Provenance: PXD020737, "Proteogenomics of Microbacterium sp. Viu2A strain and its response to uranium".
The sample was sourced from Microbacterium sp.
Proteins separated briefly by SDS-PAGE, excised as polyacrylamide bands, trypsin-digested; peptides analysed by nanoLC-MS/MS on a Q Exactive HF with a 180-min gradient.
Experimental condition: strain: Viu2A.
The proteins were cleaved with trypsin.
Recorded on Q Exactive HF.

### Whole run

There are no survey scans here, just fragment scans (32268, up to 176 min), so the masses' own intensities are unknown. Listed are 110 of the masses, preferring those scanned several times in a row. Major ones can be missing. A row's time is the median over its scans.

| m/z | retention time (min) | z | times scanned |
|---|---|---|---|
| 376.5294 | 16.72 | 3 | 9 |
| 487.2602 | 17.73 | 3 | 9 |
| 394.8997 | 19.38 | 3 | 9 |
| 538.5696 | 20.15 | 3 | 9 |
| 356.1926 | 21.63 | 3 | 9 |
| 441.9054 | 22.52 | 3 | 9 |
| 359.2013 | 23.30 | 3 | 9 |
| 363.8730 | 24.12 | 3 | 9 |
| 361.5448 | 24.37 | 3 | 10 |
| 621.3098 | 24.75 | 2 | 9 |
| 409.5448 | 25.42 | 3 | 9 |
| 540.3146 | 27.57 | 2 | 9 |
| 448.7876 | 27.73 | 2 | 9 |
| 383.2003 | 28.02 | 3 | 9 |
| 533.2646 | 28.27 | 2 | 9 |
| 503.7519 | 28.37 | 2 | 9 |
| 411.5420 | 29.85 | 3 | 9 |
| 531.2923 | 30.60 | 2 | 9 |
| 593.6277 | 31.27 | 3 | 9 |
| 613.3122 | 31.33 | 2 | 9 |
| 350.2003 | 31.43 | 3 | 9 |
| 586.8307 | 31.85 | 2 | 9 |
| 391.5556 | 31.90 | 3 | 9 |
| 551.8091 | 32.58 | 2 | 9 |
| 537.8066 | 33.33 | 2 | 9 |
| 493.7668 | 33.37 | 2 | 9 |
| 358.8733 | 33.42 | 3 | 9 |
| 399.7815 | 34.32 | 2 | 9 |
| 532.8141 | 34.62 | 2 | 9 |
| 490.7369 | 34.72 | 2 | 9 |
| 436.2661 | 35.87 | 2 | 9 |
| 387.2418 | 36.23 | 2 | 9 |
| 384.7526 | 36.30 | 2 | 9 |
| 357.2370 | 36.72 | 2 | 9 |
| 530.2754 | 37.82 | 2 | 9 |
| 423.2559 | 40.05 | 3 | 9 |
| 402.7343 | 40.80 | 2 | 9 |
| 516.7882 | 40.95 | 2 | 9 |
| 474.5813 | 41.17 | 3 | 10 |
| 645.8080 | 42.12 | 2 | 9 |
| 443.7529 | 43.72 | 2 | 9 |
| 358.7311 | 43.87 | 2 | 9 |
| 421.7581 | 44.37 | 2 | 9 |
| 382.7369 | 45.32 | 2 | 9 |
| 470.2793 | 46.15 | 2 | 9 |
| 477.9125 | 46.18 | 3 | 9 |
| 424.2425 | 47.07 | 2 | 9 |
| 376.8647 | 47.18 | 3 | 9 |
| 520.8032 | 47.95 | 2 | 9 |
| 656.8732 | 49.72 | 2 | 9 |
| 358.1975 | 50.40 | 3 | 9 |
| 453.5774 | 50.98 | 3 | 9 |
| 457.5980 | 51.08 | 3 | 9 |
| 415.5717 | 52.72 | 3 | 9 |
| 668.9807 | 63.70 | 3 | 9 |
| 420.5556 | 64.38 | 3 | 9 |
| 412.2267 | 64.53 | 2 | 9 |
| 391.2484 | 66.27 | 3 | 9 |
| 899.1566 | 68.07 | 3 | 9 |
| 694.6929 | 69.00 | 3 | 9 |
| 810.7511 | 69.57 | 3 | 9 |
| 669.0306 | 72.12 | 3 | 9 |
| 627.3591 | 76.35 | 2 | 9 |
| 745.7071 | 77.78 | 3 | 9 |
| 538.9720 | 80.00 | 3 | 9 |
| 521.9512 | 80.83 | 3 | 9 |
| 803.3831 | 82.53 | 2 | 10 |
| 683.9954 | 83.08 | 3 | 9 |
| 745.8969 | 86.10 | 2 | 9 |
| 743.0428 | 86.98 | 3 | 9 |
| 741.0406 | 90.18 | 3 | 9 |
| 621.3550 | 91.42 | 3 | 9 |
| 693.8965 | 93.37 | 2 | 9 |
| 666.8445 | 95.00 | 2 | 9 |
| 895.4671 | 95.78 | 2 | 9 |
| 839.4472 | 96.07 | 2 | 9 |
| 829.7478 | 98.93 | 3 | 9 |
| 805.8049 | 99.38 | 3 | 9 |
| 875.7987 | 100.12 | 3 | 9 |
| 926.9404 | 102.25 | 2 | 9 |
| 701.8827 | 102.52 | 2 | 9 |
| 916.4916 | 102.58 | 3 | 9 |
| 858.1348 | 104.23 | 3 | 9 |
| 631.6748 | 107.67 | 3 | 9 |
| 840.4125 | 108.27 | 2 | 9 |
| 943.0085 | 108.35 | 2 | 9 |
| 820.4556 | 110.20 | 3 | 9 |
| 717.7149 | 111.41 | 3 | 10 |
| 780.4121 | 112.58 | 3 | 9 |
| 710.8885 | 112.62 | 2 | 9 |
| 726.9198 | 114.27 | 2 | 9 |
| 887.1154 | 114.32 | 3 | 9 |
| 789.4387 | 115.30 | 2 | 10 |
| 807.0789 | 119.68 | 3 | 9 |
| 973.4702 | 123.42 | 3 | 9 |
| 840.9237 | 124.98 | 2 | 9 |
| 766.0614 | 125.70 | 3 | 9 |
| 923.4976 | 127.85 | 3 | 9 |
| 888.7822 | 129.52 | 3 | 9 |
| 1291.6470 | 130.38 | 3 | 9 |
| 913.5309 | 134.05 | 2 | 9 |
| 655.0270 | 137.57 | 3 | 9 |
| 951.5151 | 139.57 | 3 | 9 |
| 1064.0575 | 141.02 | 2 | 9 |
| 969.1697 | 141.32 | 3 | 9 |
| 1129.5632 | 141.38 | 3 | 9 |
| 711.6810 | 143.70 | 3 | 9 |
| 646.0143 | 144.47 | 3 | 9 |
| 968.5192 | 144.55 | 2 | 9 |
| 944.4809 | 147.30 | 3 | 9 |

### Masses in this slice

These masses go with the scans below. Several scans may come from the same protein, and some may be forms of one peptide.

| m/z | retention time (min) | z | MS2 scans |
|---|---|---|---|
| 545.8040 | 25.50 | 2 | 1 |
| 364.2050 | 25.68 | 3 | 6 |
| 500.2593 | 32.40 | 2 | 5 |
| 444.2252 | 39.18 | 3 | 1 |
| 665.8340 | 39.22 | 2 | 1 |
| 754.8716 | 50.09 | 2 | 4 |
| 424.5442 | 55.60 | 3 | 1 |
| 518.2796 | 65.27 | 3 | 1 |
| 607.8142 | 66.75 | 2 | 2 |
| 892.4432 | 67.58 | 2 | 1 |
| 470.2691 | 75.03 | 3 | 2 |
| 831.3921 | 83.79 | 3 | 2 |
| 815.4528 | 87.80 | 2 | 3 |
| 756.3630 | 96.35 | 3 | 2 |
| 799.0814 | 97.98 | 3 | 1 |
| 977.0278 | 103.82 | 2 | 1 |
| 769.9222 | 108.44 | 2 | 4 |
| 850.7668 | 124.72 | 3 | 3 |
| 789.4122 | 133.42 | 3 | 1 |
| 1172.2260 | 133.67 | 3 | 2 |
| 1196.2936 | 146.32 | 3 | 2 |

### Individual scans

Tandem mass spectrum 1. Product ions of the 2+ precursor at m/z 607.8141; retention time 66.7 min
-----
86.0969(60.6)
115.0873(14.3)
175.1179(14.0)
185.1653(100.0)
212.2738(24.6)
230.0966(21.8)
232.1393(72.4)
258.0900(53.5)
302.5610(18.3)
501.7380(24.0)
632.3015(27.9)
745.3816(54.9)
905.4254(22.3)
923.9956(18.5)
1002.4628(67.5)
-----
Possible sequences: {"VIPC[Carbamidomethyl]LDVADGR": "almost certain, 99%"}
From: Imidazole glycerol phosphate synthase subunit HisF (hisF, A0ACD4BB62, Microbacterium maritypicum)
Fragment matches:
y1 +R	175.1179
y2 +G	232.1393
y6	632.3015
y7 +L	745.3816
y8 +C[Carbamidomethyl]	905.4254
y9 +P	1002.4628
y9 2+	501.7380
a2	185.1653
internal PC[Carbamidomethyl]-CO	230.0966
internal PC[Carbamidomethyl]	258.0900
Imm-L/I	86.0969

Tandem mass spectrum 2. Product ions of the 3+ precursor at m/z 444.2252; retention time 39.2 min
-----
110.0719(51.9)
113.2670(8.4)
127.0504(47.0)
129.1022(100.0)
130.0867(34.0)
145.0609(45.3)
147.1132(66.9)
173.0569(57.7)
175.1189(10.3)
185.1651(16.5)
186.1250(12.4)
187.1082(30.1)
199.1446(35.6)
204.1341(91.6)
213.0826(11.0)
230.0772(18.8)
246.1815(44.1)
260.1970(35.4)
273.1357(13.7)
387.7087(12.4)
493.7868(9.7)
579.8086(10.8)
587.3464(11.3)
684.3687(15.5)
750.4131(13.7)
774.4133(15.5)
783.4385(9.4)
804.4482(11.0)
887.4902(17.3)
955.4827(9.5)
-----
Possible sequences: {"DGGDVIVRDAEGK": "almost certain, 99%"}
From: NAD(P)H-binding protein (PWF71_12820, A0AAJ5V9B4, Microbacterium maritypicum)
Fragment matches:
y1 +K	147.1132
y2 +G	204.1341
y7	774.4133
y7 2+	387.7087
y8 +I	887.4902
y9 2+ +V	493.7868
y11 2+ +GD	579.8086
b2 +DG	173.0569
b3 +G	230.0772
y1-H2O	129.1022
y1-NH3	130.0867
y2-H2O	186.1250
y2-NH3	187.1082
a2	145.0609

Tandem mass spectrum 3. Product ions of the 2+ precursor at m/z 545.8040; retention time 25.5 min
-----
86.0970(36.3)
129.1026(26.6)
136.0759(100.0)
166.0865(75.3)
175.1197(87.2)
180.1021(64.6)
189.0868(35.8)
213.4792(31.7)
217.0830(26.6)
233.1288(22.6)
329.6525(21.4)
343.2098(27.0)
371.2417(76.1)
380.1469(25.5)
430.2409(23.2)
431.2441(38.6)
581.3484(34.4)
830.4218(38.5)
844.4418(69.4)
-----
Possible sequences: {"SEYIVRPAR": "highly likely, 95%"}
From: Amino-acid N-acetyltransferase (NMQ05_15685, A0ACD4B4W9, Microbacterium maritypicum)
Fragment matches:
y1 +R	175.1197
y3 +PA	343.2098
b2 +SE	217.0830
b3 +Y	380.1469
y5-NH3	581.3484
a2	189.0868
Imm-L/I	86.0970
Imm-Y	136.0759

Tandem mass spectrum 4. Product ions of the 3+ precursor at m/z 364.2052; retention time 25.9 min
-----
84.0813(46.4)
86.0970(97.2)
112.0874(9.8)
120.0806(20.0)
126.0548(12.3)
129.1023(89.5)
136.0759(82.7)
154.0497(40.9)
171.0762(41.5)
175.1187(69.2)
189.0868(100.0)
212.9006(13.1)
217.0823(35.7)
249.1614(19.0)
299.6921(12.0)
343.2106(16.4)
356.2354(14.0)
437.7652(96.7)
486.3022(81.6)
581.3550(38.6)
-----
Same neutral mass as scan 3, at another charge and at about the same time. The peaks in common include scan 3's b2, y1 and y3.
Possible sequences: {"SEYIVRPAR": "almost certain, 99%"}
From: Amino-acid N-acetyltransferase (NMQ05_15685, A0ACD4B4W9, Microbacterium maritypicum)
Fragment matches:
y1 +R	175.1187
y3 +PA	343.2106
y5 2+ +VR	299.6921
y6 2+ +I	356.2354
y7 2+ +Y	437.7652
b2 +SE	217.0823
y5-NH3	581.3550
a2	189.0868
Imm-L/I	86.0970
Imm-R-NH3	112.0874
Imm-Y	136.0759

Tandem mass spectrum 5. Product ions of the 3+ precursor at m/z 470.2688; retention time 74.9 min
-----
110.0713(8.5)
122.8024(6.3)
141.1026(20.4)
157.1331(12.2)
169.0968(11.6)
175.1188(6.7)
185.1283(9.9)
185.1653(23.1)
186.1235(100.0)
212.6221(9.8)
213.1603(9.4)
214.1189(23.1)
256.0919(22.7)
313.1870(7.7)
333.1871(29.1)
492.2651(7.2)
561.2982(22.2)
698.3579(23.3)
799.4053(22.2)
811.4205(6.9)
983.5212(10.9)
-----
Possible sequences: {"NVVLALTHLDGTR": "almost certain, 99%"}
From: Proline--tRNA ligase (NMQ05_10590, A0ACD4B1R3, Microbacterium maritypicum)
Fragment matches:
y1 +R	175.1188
y3 +GT	333.1871
y5 +LD	561.2982
y6 +H	698.3579
y7 +T	799.4053
y9 +AL	983.5212
y9 2+	492.2651
b2 +NV	214.1189
b3 +V	313.1870
a2	186.1235
internal LA-CO	157.1331
internal LA	185.1283
internal VL-CO	185.1653
internal VL	213.1603
Imm-H	110.0713

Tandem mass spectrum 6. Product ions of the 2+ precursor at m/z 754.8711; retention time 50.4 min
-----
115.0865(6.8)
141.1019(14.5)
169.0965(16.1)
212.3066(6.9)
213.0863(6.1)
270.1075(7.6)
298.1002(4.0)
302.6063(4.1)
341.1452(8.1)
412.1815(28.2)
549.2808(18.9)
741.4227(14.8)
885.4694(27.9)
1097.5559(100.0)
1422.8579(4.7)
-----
Possible sequences: {"AGDPAPDGSGPVELAR": "highly likely, 90%"}
From: Proline--tRNA ligase (NMQ05_10590, A0ACD4B1R3, Microbacterium maritypicum)
Fragment matches:
y7	741.4227
y9 +GS	885.4694
y11 +PD	1097.5559
y11 2+	549.2808
b4	341.1452
b5 +A	412.1815
internal PA-CO	141.1019
internal PA	169.0965
internal DP	213.0863
internal GDP	270.1075

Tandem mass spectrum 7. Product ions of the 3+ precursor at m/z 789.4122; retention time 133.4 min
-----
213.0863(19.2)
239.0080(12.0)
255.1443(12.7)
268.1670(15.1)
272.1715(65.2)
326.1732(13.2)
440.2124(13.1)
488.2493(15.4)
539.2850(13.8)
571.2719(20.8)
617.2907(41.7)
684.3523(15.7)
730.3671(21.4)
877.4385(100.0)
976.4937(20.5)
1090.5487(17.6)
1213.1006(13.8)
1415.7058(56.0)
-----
Possible sequences: {"AAVEAELPGIPDLNVFLESEPR": "highly likely, 90%"}
From: Sugar phosphate nucleotidyltransferase (NMQ05_06225, A0ACD4B9V6, Microbacterium maritypicum)
Fragment matches:
y2 +PR	272.1715
y4 +SE	488.2493
y5 +E	617.2907
y6 +L	730.3671
y7 +F	877.4385
y8 +V	976.4937
y9 +N	1090.5487
y12 +PDL	1415.7058
b6	571.2719
b7 +L	684.3523
y2-NH3	255.1443
internal PD	213.0863
internal LPG	268.1670
internal PDLN	440.2124

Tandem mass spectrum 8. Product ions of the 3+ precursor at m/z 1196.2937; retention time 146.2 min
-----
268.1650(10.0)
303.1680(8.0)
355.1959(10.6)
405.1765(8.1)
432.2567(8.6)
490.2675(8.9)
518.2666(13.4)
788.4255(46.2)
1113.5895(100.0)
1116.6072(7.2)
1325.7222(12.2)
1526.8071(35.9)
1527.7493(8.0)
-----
Possible sequences: {"IATSYPGLVDAFLDERDIAVDLVPLDGAVESAVR": "about even, 60%"}
From: ATP phosphoribosyltransferase (hisG, A0AAJ5VED9, Microbacterium maritypicum), if the peptide is right
Fragment matches:
y4	432.2567
y8	788.4255
y11 +PLD	1113.5895
y13 +LV	1325.7222
b3-H2O	268.1650
b4-H2O	355.1959
b5-H2O	518.2666
internal SYPG	405.1765

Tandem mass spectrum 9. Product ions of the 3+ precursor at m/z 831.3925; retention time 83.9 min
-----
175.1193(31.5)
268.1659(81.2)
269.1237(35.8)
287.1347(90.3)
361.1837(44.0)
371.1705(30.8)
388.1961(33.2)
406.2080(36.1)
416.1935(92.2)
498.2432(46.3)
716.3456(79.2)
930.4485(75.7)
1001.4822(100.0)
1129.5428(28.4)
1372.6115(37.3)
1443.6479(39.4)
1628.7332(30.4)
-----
Possible sequences: {"AGGTFPAVYNAANEQAVDAFHEGR": "almost certain, 99%"}
From: 1-deoxy-D-xylulose-5-phosphate reductoisomerase (dxr, A0ACD4B1V4, Microbacterium maritypicum)
Fragment matches:
y1 +R	175.1193
y3 +EG	361.1837
y4 +H	498.2432
y6 +AF	716.3456
y7 2+ +D	416.1935
y8 +V	930.4485
y9 +A	1001.4822
y10 +Q	1129.5428
y12 +NE	1372.6115
y13 +A	1443.6479
y15 +NA	1628.7332
b4	287.1347
b4-H2O	269.1237
internal PAV	268.1659
internal NAAN	371.1705

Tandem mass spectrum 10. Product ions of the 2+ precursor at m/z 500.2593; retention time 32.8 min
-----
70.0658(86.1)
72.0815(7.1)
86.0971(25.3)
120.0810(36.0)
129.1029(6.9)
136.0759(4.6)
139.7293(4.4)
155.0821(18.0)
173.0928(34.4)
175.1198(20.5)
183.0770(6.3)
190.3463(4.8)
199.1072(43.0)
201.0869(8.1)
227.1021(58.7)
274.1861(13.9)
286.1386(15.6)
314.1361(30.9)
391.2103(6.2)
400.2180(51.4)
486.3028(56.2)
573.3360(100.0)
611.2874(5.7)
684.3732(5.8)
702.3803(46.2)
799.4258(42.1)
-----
Possible sequences: {"EAPESPLTR": "almost certain, 99%"}
From: ABC transporter ATP-binding protein (F6W70_09615, A0AAD4A036, Microbacterium maritypicum)
Fragment matches:
y1 +R	175.1198
y4 +PLT	486.3028
y5 +S	573.3360
y6 +E	702.3803
y7 +P	799.4258
y7 2+	400.2180
b2 +EA	201.0869
y6-H2O	684.3732
y7-H2O 2+	391.2103
b2-H2O	183.0770
a2	173.0928
internal PE-CO	199.1072
internal PE	227.1021
internal PES	314.1361
Imm-P	70.0658
Imm-L/I	86.0971

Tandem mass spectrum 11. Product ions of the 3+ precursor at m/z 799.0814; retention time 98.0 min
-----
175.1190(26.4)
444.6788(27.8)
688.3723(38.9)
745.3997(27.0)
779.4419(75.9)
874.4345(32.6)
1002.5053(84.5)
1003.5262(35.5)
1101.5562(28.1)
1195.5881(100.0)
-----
Possible sequences: {"RGYTPIGEQVVDSDVYSQLLR": "highly likely, 90%"}
From: Amino-acid N-acetyltransferase (NMQ05_15685, A0ACD4B4W9, Microbacterium maritypicum)
Fragment matches:
y1 +R	175.1190
y6	779.4419
y10	1195.5881
b6	688.3723
b7 +G	745.3997
b8 +E	874.4345
b9 +Q	1002.5053
b10 +V	1101.5562

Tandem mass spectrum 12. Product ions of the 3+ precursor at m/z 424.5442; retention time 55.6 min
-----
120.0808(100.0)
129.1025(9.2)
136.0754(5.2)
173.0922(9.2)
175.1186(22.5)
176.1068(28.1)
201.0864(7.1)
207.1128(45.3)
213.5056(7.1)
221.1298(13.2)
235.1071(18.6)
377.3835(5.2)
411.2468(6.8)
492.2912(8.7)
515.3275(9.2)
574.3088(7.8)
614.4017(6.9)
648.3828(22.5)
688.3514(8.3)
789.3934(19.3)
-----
Possible sequences: {"FTSFTNYVHR": "almost certain, 99%"}
From: UDP-galactopyranose mutase (glf, A0AAD3ZZF5, Microbacterium maritypicum)
Fragment matches:
y1 +R	175.1186
y3 +VH	411.2468
y4 +Y	574.3088
y5 +N	688.3514
y6 +T	789.3934
a2	221.1298
internal SF-CO	207.1128
internal SF	235.1071
Imm-F	120.0808
Imm-Y	136.0754

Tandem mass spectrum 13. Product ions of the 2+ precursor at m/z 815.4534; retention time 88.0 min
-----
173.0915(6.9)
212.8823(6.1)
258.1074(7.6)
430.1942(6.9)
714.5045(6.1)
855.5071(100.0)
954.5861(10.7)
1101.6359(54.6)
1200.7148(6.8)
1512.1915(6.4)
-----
Possible sequences: {"TAEQVFVPLTVGGGVR": "highly likely, 90%"}
From: Imidazole glycerol phosphate synthase subunit HisF (hisF, A0ACD4BB62, Microbacterium maritypicum)
Fragment matches:
y9	855.5071
y10 +V	954.5861
y11 +F	1101.6359
y12 +V	1200.7148
b2 +TA	173.0915
b4 +EQ	430.1942
internal EQ	258.1074

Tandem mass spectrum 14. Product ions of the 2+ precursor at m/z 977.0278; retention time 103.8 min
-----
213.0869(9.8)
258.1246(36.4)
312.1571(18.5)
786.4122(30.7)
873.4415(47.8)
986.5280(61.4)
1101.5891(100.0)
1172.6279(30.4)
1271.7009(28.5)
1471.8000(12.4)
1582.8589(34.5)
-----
Possible sequences: {"AWLPDVVAPVSTTQLAER": "highly likely, 90%"}
From: 16S rRNA (Uracil(1498)-N(3))-methyltransferase (NMQ05_07870, A0ACD4BAR1, Microbacterium maritypicum)
Fragment matches:
y10	1101.5891
y11 +A	1172.6279
y12 +V	1271.7009
y15 +PDV	1582.8589
b2 +AW	258.1246
y9-H2O	986.5280
internal PD	213.0869
internal PDV	312.1571

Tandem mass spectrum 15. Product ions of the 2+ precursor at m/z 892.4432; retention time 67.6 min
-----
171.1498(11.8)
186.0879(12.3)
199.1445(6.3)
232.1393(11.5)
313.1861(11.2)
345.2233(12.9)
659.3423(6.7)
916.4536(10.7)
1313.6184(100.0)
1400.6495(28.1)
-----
Possible sequences: {"VVNASPANDAWQADIGR": "almost certain, 99%"}
From: L-rhamnose mutarotase (PWF71_04110, A0AAJ5VCR6, Microbacterium maritypicum)
Fragment matches:
y2 +GR	232.1393
y3 +I	345.2233
y6 +QAD	659.3423
y8 +AW	916.4536
y12	1313.6184
y13 +S	1400.6495
b2 +VV	199.1445
b3 +N	313.1861
a2	171.1498
internal NA	186.0879

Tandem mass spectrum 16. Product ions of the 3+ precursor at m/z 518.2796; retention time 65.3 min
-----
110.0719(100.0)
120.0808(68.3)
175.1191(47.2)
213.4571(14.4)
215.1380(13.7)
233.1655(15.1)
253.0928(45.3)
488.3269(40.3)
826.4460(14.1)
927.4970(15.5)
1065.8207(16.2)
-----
Possible sequences: {"FLHDLTGSGHSLLR": "highly likely, 90%"}
From: Sugar phosphate nucleotidyltransferase (NMQ05_06225, A0ACD4B9V6, Microbacterium maritypicum)
Fragment matches:
y1 +R	175.1191
y4 +SLL	488.3269
y8	826.4460
y9 +T	927.4970
a2	233.1655
internal LT	215.1380
internal HD	253.0928
Imm-H	110.0719
Imm-F	120.0808

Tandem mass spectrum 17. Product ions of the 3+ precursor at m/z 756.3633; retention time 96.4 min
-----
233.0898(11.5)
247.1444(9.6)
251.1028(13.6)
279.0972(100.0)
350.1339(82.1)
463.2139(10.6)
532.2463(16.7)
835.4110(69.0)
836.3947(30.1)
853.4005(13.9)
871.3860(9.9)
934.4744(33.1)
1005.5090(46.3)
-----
Possible sequences: {"YDALVFVDDSHAVGFVGENGR": "highly likely, 90%"}
From: 2-amino-3-ketobutyrate coenzyme A ligase (kbl, A0AAD3X5W5, Microbacterium maritypicum)
Fragment matches:
y5	532.2463
y8 +GFV	835.4110
y9 +V	934.4744
y10 +A	1005.5090
y16 2+	853.4005
b2 +YD	279.0972
b3 +A	350.1339
b4 +L	463.2139
a2	251.1028
internal VF	247.1444

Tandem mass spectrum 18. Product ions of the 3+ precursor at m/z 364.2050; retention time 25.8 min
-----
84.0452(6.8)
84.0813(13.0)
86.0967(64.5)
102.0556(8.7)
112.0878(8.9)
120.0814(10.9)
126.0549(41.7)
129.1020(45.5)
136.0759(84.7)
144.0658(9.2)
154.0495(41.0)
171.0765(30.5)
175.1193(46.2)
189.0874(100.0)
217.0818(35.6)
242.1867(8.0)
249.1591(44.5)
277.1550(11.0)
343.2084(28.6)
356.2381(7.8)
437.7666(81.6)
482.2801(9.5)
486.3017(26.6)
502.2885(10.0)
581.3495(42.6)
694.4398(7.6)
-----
Same neutral mass as scan 3, at another charge and at about the same time. Shared peaks include that scan's b2, y1 and y3.
Possible sequences: {"SEYIVRPAR": "almost certain, 99%"}
From: Amino-acid N-acetyltransferase (NMQ05_15685, A0ACD4B4W9, Microbacterium maritypicum)
Fragment matches:
y1 +R	175.1193
y3 +PA	343.2084
y6 2+ +IVR	356.2381
y7 2+ +Y	437.7666
y8 2+ +E	502.2885
b2 +SE	217.0818
y4-NH3	482.2801
y5-NH3	581.3495
y6-NH3	694.4398
a2	189.0874
internal YI-CO	249.1591
internal YI	277.1550
Imm-E-H2O	84.0452
Imm-L/I	86.0967
Imm-E	102.0556
Imm-R-NH3	112.0878
Imm-Y	136.0759

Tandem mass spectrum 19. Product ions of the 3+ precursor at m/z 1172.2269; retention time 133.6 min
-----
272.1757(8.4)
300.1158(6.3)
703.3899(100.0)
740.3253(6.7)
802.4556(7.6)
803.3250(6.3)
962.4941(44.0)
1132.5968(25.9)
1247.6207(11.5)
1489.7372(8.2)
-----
Possible sequences: {"WIPSDLC[Carbamidomethyl]ETPEGAQEQLAELDGIC[Carbamidomethyl]VPGGFGIR": "about even, 60%"}
From: CTP synthase (NMQ05_06785, A0ACD4B9K5, Microbacterium maritypicum), if the peptide is right
Fragment matches:
y7	703.3899
y8 +V	802.4556
y9 +C[Carbamidomethyl]	962.4941
y11 +GI	1132.5968
y12 +D	1247.6207
y14 +EL	1489.7372
a2	272.1757

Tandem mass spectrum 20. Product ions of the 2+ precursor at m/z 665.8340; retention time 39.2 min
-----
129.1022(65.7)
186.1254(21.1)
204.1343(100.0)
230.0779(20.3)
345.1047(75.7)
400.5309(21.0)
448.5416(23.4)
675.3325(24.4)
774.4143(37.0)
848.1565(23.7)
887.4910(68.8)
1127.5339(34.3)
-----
The same neutral mass as scan 2, in a different charge state and at about the same time. Recurring here: scan 2's b3, y2, y7 and y8.
Possible sequences: {"DGGDVIVRDAEGK": "almost certain, 99%"}
From: NAD(P)H-binding protein (PWF71_12820, A0AAJ5V9B4, Microbacterium maritypicum)
Fragment matches:
y2 +GK	204.1343
y6	675.3325
y7 +V	774.4143
y8 +I	887.4910
b3 +DGG	230.0779
b4 +D	345.1047
b11	1127.5339
y1-H2O	129.1022
y2-H2O	186.1254

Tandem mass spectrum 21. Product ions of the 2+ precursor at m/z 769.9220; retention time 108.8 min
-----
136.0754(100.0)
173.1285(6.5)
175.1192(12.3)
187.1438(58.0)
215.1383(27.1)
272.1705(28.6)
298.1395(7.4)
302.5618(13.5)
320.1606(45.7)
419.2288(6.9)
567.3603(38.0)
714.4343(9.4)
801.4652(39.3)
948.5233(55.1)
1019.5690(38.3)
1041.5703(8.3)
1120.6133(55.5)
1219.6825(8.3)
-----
Possible sequences: {"GVYVTAFSFPVVPR": "almost certain, 99%"}
From: 2-amino-3-ketobutyrate coenzyme A ligase (kbl, A0AAD3X5W5, Microbacterium maritypicum)
Fragment matches:
y1 +R	175.1192
y2 +P	272.1705
y5 +PVV	567.3603
y6 +F	714.4343
y7 +S	801.4652
y8 +F	948.5233
y9 +A	1019.5690
y10 +T	1120.6133
y11 +V	1219.6825
b3 +GVY	320.1606
b4 +V	419.2288
Imm-Y	136.0754

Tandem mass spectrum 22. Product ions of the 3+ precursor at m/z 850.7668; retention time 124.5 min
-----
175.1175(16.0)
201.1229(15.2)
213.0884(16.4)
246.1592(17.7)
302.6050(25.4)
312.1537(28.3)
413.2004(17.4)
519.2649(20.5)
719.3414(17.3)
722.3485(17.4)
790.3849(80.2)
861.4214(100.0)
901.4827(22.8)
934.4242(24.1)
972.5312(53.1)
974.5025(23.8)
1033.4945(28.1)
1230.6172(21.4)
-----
Possible sequences: {"VIDAHDAPDVLTVETLAAAESWAR": "highly likely, 90%"}
From: 1-deoxy-D-xylulose-5-phosphate reductoisomerase (dxr, A0ACD4B1V4, Microbacterium maritypicum)
Fragment matches:
y1 +R	175.1175
y2 +A	246.1592
y4 +SW	519.2649
y6 +AE	719.3414
y7 +A	790.3849
y8 +A	861.4214
y9 +L	974.5025
b7	722.3485
b9 +PD	934.4242
b10 +V	1033.4945
internal TV	201.1229
internal PD	213.0884
internal PDV	312.1537

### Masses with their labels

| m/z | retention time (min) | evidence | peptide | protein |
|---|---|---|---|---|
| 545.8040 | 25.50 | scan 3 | SEYIVRPAR | Amino-acid N-acetyltransferase (A0ACD4B4W9) |
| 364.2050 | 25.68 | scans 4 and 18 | SEYIVRPAR | Amino-acid N-acetyltransferase (A0ACD4B4W9) |
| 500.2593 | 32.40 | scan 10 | EAPESPLTR | ABC transporter ATP-binding protein (A0AAD4A036) |
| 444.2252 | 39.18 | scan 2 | DGGDVIVRDAEGK | NAD(P)H-binding protein (A0AAJ5V9B4) |
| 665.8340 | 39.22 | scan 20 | DGGDVIVRDAEGK | NAD(P)H-binding protein (A0AAJ5V9B4) |
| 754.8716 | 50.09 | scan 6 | AGDPAPDGSGPVELAR | Proline--tRNA ligase (A0ACD4B1R3) |
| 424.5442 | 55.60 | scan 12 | FTSFTNYVHR | glf |
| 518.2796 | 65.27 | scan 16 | FLHDLTGSGHSLLR | Sugar phosphate nucleotidyltransferase (A0ACD4B9V6) |
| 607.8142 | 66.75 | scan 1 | VIPC[Carbamidomethyl]LDVADGR | hisF |
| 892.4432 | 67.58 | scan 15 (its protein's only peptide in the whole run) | VVNASPANDAWQADIGR | L-rhamnose mutarotase (A0AAJ5VCR6) (rests on one peptide) |
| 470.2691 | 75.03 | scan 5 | NVVLALTHLDGTR | Proline--tRNA ligase (A0ACD4B1R3) |
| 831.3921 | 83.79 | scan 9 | AGGTFPAVYNAANEQAVDAFHEGR | dxr |
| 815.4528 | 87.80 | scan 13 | TAEQVFVPLTVGGGVR | hisF |
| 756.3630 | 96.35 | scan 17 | YDALVFVDDSHAVGFVGENGR | kbl |
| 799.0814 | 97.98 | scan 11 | RGYTPIGEQVVDSDVYSQLLR | Amino-acid N-acetyltransferase (A0ACD4B4W9) |
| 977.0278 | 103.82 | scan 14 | AWLPDVVAPVSTTQLAER | 16S rRNA (Uracil(1498)-N(3))-methyltransferase (A0ACD4BAR1) |
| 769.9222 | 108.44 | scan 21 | GVYVTAFSFPVVPR | kbl |
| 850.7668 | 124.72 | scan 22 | VIDAHDAPDVLTVETLAAAESWAR | dxr |
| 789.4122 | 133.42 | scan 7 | AAVEAELPGIPDLNVFLESEPR | Sugar phosphate nucleotidyltransferase (A0ACD4B9V6) |
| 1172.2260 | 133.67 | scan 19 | WIPSDLC[Carbamidomethyl]ETPEGAQEQLAELDGIC[Carbamidomethyl]VPGGFGIR (uncertain) | CTP synthase (A0ACD4B9K5), if the peptide is right |
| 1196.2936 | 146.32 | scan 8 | IATSYPGLVDAFLDERDIAVDLVPLDGAVESAVR (uncertain) | hisG, if the peptide is right |

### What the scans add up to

- Scans 1 and 13: 2 peptides of Imidazole glycerol phosphate synthase subunit HisF (hisF, A0ACD4BB62, Microbacterium maritypicum). These scans cover residues 7-17 and 70-85 of its 253 residues.
- Scans 3, 4, 11 and 18: 2 peptides of Amino-acid N-acetyltransferase (NMQ05_15685, A0ACD4B4W9, Microbacterium maritypicum). These scans cover residues 2-10 and 117-137 of its 166 residues.
- Scans 5 and 6: 2 peptides of Proline--tRNA ligase (NMQ05_10590, A0ACD4B1R3, Microbacterium maritypicum). These scans cover residues 287-299 and 410-425 of its 585 residues.
- Scans 7 and 16: 2 peptides of Sugar phosphate nucleotidyltransferase (NMQ05_06225, A0ACD4B9V6, Microbacterium maritypicum). These scans cover residues 32-45 and 70-91 of its 371 residues.
- Scans 9 and 22: 2 peptides of 1-deoxy-D-xylulose-5-phosphate reductoisomerase (dxr, A0ACD4B1V4, Microbacterium maritypicum). These scans cover residues 291-314 and 327-350 of its 360 residues.
- Scans 17 and 21: 2 peptides of 2-amino-3-ketobutyrate coenzyme A ligase (kbl, A0AAD3X5W5, Microbacterium maritypicum). These scans cover residues 200-220 and 346-359 of its 392 residues.